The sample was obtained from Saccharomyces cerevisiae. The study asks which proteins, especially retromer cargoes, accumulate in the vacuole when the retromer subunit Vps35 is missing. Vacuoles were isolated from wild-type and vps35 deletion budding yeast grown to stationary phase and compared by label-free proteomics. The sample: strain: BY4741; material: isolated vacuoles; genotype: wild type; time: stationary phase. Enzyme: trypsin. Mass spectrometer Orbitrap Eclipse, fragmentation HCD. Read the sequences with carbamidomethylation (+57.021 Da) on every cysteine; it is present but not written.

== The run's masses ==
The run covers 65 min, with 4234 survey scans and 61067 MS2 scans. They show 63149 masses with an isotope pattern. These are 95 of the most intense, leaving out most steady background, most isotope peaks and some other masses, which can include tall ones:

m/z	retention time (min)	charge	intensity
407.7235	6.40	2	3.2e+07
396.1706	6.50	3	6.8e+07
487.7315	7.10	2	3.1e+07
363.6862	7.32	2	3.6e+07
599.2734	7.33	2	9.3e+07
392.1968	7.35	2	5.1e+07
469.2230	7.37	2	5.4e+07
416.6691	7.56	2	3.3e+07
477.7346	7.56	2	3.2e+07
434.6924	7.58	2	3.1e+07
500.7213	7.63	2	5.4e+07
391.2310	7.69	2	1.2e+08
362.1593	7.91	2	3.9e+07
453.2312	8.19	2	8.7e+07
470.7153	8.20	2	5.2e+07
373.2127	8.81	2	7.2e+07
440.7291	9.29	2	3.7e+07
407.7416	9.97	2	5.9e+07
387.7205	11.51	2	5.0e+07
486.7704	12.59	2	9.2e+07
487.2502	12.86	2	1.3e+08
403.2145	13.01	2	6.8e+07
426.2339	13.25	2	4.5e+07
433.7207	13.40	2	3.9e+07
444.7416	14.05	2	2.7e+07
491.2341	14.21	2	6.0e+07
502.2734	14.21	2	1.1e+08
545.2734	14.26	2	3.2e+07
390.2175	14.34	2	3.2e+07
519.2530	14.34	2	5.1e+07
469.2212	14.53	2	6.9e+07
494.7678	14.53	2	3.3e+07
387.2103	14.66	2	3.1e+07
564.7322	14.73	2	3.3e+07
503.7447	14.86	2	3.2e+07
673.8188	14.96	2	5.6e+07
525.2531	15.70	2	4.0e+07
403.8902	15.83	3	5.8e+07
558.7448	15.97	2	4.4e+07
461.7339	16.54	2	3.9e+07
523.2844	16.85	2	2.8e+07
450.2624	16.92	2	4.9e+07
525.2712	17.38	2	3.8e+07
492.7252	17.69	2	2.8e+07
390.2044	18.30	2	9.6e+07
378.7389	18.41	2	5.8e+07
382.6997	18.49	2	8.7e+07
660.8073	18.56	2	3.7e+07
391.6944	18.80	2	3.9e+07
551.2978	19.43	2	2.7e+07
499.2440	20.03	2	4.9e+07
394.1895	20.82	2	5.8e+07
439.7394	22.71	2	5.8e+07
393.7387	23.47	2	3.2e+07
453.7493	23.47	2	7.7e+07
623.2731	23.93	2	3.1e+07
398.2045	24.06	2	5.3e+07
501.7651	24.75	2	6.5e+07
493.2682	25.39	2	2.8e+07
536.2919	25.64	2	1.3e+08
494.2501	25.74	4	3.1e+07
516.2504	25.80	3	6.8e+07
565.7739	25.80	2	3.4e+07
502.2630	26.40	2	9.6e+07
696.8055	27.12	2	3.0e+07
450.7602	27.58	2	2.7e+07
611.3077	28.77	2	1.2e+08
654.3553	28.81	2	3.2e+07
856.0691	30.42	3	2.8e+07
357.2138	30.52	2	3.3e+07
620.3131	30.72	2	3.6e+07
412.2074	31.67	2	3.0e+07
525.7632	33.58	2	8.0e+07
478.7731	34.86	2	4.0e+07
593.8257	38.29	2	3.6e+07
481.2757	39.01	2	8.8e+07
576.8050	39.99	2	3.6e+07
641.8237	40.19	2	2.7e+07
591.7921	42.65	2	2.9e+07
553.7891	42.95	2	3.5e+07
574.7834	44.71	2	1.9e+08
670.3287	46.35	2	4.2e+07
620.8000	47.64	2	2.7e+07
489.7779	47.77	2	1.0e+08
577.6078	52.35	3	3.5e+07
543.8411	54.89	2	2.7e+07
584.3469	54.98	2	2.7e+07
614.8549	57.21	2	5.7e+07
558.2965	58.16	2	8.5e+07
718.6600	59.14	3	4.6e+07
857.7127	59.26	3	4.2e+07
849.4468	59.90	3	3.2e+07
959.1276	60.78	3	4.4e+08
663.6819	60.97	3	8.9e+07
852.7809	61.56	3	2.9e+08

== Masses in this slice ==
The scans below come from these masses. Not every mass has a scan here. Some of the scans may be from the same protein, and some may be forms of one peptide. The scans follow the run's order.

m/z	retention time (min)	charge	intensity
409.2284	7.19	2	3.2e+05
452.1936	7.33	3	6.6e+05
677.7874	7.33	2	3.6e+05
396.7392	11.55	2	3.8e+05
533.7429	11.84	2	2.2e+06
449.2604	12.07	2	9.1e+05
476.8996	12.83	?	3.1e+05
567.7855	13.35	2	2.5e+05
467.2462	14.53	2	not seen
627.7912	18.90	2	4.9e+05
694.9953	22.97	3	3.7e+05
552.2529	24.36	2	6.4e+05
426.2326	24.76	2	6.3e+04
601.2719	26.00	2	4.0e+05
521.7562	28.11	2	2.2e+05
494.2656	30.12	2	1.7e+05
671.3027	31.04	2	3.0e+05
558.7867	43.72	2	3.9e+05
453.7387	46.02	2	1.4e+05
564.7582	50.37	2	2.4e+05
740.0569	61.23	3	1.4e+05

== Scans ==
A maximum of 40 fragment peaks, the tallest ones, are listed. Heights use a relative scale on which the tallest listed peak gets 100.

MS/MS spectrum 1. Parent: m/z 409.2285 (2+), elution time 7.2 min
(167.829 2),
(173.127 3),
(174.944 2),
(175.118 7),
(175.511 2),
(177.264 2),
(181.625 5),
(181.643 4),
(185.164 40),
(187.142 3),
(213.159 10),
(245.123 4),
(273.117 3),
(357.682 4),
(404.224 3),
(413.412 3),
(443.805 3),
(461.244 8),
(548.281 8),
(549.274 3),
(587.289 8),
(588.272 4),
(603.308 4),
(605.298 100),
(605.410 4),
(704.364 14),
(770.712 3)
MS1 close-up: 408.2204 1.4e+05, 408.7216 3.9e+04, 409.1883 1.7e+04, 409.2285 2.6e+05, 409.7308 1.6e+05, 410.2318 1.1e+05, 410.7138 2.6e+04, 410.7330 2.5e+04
Proposed peptide: LVGSGAASR
Probability: 99%
Fragment annotation: 175.118 y1; 185.164 a2; 213.159 b2; 245.123 y2-NH3; 273.117 internal GSGA; 404.224 y4; 461.244 y5; 548.281 y6; 587.289 y7-H2O; 588.272 y7-NH3; 605.298 y7; 704.364 y8

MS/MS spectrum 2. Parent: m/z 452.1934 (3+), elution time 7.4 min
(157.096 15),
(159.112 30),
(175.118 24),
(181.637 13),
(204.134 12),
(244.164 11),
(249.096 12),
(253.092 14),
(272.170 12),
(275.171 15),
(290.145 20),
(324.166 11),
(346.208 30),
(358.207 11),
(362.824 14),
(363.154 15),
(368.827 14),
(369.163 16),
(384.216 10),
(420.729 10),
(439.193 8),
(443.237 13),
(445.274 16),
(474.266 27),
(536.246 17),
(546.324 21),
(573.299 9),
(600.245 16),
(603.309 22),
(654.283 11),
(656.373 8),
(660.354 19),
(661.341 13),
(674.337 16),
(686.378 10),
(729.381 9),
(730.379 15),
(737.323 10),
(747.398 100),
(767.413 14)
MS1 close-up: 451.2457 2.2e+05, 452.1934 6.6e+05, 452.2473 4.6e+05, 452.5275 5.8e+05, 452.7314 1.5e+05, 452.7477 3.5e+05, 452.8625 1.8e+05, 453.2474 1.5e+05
Proposed peptide: SVHDTNTM[Oxidation]YDR
Probability: 99%
Fragment annotation: 159.112 a2; 175.118 y1; 290.145 y2; 324.166 b3; 369.163 b7-H2O(2+); 439.193 b4; 536.246 y4-CH4SO; 600.245 y4; 654.283 b6; 737.323 b7-H2O

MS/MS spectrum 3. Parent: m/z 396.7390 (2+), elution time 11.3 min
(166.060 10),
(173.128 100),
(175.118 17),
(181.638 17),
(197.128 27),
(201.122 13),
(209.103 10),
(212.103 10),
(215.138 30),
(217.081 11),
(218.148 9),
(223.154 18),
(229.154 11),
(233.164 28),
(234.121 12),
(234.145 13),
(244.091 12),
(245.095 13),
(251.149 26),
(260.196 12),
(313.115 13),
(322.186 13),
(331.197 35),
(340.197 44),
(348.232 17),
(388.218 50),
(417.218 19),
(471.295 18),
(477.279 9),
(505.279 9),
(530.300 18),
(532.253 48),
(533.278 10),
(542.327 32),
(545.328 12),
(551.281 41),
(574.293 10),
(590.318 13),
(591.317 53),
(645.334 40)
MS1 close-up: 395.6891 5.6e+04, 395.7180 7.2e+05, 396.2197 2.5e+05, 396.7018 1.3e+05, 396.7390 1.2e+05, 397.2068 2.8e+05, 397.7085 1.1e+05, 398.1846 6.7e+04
Proposed peptide: LHAPNLK
Probability: 85%
Fragment annotation: 223.154 a2; 251.149 b2; 260.196 y2; 322.186 b3; 340.197 y6(2+); 471.295 y4; 533.278 b5; 542.327 y5

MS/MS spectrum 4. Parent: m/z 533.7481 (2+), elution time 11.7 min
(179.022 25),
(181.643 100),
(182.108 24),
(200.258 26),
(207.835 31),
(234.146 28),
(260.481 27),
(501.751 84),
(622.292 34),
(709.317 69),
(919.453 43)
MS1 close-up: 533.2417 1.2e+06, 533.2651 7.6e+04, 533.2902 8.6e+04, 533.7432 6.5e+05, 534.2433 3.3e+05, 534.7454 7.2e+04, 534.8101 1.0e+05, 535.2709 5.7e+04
Proposed peptide: M[Oxidation]PISEVCSK
Probability: 99%
Fragment annotation: 234.146 y2; 501.751 precursor-CH4SO(2+); 622.292 y5; 709.317 y6; 919.453 y8

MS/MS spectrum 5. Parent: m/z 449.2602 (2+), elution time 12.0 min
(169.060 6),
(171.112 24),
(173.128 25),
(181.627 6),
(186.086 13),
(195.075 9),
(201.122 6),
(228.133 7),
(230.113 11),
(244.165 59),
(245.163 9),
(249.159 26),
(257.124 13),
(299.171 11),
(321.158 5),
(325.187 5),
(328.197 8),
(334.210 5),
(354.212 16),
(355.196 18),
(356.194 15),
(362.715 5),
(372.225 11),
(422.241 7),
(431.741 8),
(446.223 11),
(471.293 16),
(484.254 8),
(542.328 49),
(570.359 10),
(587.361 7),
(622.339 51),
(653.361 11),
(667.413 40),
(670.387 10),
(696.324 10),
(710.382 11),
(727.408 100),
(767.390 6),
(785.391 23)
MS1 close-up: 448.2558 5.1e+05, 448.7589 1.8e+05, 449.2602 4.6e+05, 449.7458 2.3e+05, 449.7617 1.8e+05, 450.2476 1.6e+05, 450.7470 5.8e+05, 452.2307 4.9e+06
Proposed peptide: GIGQAVQPK
Probability: 99%
Fragment annotation: 171.112 b2; 186.086 internal GQ; 228.133 b3; 244.165 y2; 257.124 internal GQA; 299.171 internal IGQ; 325.187 internal VQP; 328.197 a4; 354.212 y3-H2O; 355.196 y3-NH3; 356.194 b4; 372.225 y3; 471.293 y4; 542.328 y5; 653.361 y6-NH3; 670.387 y6; 710.382 y7-NH3; 727.408 y7

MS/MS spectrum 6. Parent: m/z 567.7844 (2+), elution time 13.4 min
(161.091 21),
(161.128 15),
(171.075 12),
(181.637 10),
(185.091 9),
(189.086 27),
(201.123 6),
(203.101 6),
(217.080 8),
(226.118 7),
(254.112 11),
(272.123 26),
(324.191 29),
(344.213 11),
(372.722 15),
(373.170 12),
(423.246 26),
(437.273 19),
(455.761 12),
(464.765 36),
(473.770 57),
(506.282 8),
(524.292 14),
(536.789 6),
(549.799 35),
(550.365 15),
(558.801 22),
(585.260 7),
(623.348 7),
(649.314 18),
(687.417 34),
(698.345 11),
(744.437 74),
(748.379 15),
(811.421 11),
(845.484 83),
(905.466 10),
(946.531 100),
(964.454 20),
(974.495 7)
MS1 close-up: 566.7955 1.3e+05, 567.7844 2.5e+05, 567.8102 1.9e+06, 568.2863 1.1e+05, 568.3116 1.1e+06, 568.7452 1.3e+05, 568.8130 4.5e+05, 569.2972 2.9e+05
Proposed peptide: GISEVTENTGK
Probability: 90%
Fragment annotation: 649.314 y6; 698.345 b7-H2O; 748.379 y7; 964.454 y9

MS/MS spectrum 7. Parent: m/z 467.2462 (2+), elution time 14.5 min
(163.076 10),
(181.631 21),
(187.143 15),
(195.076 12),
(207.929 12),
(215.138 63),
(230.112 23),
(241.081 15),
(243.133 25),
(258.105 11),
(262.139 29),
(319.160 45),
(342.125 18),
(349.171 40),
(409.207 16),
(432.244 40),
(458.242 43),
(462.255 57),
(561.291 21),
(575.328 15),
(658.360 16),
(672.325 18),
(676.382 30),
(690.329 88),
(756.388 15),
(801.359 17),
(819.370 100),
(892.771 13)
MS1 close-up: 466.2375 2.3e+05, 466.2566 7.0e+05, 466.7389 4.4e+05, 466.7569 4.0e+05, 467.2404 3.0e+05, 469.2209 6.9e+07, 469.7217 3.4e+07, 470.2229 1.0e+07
Proposed peptide: QETILSDK
Probability: 98%
Fragment annotation: 230.112 a2; 241.081 b2-NH3; 258.105 b2; 262.139 y2; 342.125 b3-NH3; 349.171 y3; 458.242 precursor-H2O(2+); 462.255 y4; 676.382 y6

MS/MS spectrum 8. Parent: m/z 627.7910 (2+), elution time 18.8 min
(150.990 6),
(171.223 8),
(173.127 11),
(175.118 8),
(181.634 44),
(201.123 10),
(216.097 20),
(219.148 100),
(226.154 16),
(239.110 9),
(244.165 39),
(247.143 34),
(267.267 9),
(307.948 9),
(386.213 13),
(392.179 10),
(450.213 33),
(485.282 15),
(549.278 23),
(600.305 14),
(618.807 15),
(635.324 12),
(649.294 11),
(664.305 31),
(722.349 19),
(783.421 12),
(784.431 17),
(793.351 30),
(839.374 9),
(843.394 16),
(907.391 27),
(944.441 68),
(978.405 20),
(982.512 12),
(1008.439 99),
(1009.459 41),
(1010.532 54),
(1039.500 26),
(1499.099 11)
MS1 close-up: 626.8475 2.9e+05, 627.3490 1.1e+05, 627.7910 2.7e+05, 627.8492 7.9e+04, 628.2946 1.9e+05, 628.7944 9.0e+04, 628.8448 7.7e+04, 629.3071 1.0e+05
Proposed peptide: FVTNEDVGAM[Oxidation]R
Probability: 99%
Fragment annotation: 173.127 internal VT-CO; 175.118 y1; 201.123 internal VT; 216.097 internal TN; 219.148 a2; 247.143 b2; 386.213 y4-CH4SO; 450.213 y4; 485.282 y5-CH4SO; 549.278 y5; 600.305 y6-CH4SO; 664.305 y6; 793.351 y7; 843.394 y8-CH4SO; 907.391 y8; 944.441 y9-CH4SO; 1008.439 y9

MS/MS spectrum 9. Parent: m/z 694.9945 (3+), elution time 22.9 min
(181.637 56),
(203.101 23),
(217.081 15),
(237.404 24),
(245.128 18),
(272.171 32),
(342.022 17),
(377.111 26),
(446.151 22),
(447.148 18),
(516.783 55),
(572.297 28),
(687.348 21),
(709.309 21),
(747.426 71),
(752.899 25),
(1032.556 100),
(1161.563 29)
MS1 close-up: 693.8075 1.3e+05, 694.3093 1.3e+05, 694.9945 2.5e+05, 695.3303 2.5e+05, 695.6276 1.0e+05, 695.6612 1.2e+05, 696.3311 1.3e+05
Proposed peptide: TTNDM[Oxidation]ITEEPTSPHQIPR
Probability: 90%
Fragment annotation: 203.101 b2; 272.171 y2; 377.111 internal NDM[Oxidation]; 516.783 y9(2+); 572.297 y10-H2O(2+); 687.348 y12-H2O(2+); 747.426 y6; 1032.556 y9

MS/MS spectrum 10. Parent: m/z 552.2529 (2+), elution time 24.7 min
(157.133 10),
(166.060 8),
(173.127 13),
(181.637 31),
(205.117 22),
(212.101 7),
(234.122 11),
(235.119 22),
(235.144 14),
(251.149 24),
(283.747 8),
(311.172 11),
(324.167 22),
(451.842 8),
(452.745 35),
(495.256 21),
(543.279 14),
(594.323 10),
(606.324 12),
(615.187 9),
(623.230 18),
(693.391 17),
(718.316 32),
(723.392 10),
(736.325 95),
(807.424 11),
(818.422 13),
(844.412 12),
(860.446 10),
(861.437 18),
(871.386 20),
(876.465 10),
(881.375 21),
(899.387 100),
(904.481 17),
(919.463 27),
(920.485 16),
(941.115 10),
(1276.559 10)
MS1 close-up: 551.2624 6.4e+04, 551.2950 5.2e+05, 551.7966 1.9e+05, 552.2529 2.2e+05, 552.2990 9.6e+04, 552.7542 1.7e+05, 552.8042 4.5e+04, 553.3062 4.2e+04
Proposed peptide: HPDADSLYVS
Probability: 70%
Fragment annotation: 205.117 y2; 235.119 b2; 623.230 b6; 718.316 b7-H2O; 736.325 b7; 881.375 b8-H2O; 899.387 b8

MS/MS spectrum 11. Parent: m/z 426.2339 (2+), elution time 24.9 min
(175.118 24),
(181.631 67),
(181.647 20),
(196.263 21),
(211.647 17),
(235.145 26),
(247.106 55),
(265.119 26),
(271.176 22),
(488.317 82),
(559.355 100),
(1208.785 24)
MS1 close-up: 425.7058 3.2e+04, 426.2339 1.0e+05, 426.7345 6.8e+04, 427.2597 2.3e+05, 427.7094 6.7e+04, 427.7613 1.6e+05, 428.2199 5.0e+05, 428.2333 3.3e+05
Proposed peptide: EYASLIR
Probability: 85%
Fragment annotation: 175.118 y1; 265.119 a2; 271.176 y2-NH3; 488.317 y4; 559.355 y5

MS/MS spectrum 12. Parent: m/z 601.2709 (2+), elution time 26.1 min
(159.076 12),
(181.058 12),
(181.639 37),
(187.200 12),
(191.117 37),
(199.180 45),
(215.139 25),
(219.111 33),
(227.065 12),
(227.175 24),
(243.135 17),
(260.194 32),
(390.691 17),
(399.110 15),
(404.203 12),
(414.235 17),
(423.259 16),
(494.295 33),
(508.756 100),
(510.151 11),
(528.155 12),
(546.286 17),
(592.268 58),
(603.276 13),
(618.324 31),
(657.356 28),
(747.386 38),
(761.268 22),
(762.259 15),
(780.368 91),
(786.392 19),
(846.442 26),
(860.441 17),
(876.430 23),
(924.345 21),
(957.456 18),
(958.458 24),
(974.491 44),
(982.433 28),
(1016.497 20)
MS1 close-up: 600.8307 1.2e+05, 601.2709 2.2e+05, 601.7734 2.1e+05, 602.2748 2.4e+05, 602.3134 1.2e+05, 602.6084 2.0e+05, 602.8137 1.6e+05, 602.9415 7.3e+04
Proposed peptide: QDGDEYAYLK
Probability: 99%
Fragment annotation: 227.065 b2-NH3; 260.194 y2; 399.110 b4-NH3; 423.259 y3; 494.295 y4; 528.155 b5-NH3; 592.268 precursor-H2O(2+); 657.356 y5; 761.268 b7-H2O; 762.259 b7-NH3; 786.392 y6; 924.345 b8-H2O; 958.458 y8

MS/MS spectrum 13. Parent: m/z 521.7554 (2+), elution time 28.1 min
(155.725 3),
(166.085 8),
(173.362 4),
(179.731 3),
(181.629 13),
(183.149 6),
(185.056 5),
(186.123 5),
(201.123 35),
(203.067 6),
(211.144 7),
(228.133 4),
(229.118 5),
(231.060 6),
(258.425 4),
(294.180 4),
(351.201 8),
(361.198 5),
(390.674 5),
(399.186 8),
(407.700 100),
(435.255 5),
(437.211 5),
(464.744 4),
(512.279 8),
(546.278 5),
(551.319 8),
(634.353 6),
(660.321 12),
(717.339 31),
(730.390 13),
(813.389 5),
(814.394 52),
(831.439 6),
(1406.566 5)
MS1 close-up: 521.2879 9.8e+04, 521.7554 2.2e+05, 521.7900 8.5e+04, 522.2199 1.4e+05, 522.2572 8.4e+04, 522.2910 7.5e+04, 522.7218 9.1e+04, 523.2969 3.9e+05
Proposed peptide: DLPGNNAWR
Probability: 99%
Fragment annotation: 183.149 internal LP-CO; 201.123 a2; 211.144 internal LP; 229.118 b2; 361.198 y2; 399.186 y7-NH3(2+); 407.700 y7(2+); 546.278 y4; 660.321 y5; 717.339 y6; 814.394 y7

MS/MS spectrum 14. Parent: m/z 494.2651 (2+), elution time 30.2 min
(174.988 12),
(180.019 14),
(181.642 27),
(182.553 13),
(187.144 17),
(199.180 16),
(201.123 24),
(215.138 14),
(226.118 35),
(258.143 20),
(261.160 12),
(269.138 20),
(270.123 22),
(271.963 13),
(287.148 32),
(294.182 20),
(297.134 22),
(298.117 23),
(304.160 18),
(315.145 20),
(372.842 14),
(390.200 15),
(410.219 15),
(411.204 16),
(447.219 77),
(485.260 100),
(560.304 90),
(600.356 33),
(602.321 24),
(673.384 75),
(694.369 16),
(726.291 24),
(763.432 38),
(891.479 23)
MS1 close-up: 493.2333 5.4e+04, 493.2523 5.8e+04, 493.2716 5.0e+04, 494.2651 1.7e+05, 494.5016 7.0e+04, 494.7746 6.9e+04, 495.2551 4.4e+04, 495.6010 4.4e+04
Proposed peptide: QWILGNEK
Probability: 99%
Fragment annotation: 258.143 y2-H2O; 287.148 a2; 297.134 b2-H2O; 298.117 b2-NH3; 315.145 b2; 390.200 y3; 410.219 b3-H2O; 411.204 b3-NH3; 447.219 y4; 485.260 precursor-H2O(2+); 560.304 y5; 673.384 y6; 694.369 b6-H2O

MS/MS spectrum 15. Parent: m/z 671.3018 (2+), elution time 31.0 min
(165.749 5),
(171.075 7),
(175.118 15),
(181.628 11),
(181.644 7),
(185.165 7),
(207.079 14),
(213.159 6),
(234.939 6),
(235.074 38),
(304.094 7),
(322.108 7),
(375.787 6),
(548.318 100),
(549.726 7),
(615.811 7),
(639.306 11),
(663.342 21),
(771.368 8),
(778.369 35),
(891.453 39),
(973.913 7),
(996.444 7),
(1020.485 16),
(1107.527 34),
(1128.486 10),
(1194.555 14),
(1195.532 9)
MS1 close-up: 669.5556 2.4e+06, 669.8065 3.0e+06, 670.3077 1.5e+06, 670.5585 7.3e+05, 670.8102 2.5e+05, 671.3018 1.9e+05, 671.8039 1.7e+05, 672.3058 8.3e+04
Proposed peptide: M[Oxidation]SSELDDPYLR
Probability: 99%
Fragment annotation: 171.075 b2-CH4SO; 175.118 y1; 207.079 a2; 235.074 b2; 304.094 b3-H2O; 322.108 b3; 548.318 y4; 663.342 y5; 778.369 y6; 891.453 y7; 1020.485 y8; 1107.527 y9; 1194.555 y10

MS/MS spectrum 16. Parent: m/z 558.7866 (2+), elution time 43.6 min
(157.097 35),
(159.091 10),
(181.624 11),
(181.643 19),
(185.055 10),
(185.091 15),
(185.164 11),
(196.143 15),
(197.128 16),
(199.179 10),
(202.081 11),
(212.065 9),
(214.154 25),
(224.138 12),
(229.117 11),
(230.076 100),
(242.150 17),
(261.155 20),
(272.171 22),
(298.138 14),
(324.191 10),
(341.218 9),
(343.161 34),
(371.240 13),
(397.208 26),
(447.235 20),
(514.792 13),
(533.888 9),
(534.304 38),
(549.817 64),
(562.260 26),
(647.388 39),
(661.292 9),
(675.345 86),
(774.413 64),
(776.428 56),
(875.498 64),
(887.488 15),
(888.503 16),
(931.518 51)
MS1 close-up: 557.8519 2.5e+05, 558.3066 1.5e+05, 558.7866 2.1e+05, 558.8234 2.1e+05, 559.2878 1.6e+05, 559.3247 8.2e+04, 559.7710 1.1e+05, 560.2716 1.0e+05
Proposed peptide: DNLVIDWNK
Probability: 99%
Fragment annotation: 159.091 imm(W); 202.081 a2; 212.065 b2-H2O; 230.076 b2; 261.155 y2; 343.161 b3; 447.235 y3; 562.260 y4; 675.345 y5; 774.413 y6

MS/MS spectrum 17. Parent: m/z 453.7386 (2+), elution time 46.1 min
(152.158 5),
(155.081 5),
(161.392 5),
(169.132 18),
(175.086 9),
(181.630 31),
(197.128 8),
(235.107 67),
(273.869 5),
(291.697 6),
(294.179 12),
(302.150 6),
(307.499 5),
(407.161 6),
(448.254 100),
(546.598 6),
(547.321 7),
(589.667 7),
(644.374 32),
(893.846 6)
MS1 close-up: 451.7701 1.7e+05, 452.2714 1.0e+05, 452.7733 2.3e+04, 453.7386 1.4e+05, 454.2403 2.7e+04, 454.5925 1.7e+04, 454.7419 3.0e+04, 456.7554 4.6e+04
Proposed peptide: DFPVPGFK
Probability: 99%
Fragment annotation: 155.081 internal PG; 169.132 internal PV-CO; 197.128 internal PV; 235.107 a2; 294.179 y2; 302.150 internal PGF; 448.254 y4; 547.321 y5; 644.374 y6

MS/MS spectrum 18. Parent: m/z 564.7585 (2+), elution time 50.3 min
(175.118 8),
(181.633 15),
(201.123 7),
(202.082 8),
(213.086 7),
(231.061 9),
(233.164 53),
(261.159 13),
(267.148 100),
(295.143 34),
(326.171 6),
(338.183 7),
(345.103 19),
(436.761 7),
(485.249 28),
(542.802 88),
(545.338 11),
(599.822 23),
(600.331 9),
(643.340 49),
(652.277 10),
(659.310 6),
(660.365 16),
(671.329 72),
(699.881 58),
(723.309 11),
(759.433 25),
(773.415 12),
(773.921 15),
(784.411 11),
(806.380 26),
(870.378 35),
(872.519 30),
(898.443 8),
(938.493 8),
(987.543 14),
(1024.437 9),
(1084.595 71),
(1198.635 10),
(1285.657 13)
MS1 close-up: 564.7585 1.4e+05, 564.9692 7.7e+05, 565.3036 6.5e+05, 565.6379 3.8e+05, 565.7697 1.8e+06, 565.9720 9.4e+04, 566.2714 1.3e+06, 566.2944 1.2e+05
Proposed peptide: DDNIWFYR
Probability: 99%
Fragment annotation: 175.118 y1; 231.061 b2; 338.183 y2; 345.103 b3; 485.249 y3; 671.329 y4; 784.411 y5

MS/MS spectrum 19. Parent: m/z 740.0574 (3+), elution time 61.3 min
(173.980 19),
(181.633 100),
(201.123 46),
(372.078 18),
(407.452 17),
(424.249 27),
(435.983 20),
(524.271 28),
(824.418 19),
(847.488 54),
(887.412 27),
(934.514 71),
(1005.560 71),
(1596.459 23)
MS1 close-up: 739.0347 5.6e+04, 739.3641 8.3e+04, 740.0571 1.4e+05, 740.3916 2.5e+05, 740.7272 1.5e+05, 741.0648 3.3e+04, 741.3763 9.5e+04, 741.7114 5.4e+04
Proposed peptide: LSDQASLGDLNVASPLLTFEK
Probability: 90%
Fragment annotation: 201.123 b2; 424.249 y7(2+); 524.271 y4; 847.488 y7; 887.412 b9; 934.514 y8; 1005.560 y9

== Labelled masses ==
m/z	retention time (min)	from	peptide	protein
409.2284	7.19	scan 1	LVGSGAASR	SEA4
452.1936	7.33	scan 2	SVHDTNTM[Oxidation]YDR	SEA4
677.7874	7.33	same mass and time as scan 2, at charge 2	SVHDTNTM[Oxidation]YDR	SEA4
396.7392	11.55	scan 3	LHAPNLK	YGR266W
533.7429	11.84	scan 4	M[Oxidation]PISEVCSK	SEA4
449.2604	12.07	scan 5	GIGQAVQPK	RPL8A (or a close relative)
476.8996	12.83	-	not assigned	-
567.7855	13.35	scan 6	GISEVTENTGK	CET1
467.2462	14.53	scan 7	QETILSDK	SEA4
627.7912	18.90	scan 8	FVTNEDVGAM[Oxidation]R	TIF1
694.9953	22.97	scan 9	TTNDM[Oxidation]ITEEPTSPHQIPR	GPH1
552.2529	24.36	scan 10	HPDADSLYVS (uncertain)	ARC1, if the peptide is right
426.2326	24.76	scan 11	EYASLIR	CET1
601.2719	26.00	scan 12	QDGDEYAYLK	YGR266W
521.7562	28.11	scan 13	DLPGNNAWR	SEA4
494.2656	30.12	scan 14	QWILGNEK	YGR266W
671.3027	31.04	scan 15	M[Oxidation]SSELDDPYLR	SEA4
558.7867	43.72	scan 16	DNLVIDWNK	GPH1
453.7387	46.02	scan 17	DFPVPGFK	GPH1
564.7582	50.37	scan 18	DDNIWFYR	YGR266W
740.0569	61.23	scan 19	LSDQASLGDLNVASPLLTFEK	SEA4

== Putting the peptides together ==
- Scans 1, 2, 4, 7, 13, 15 and 19: 7 peptides of SEH-associated protein 4 (SEA4, P38164). These scans cover residues 271-300, 358-368, 396-404, 591-598, 705-713 and 719-729 of its 1038 residues.
- Scans 3, 12, 14 and 18: 4 peptides of Uncharacterized protein YGR266W (YGR266W, P53326). These scans cover residues 106-113, 203-209, 322-331 and 334-341 of its 701 residues.
- Scans 6 and 11: 2 peptides of mRNA-capping enzyme subunit beta (CET1, O13297). These scans cover residues 357-367 and 515-521 of its 549 residues.
- Scans 9, 16 and 17: 3 peptides of Glycogen phosphorylase (GPH1, P06738). These scans cover residues 8-25, 101-109 and 286-293 of its 902 residues.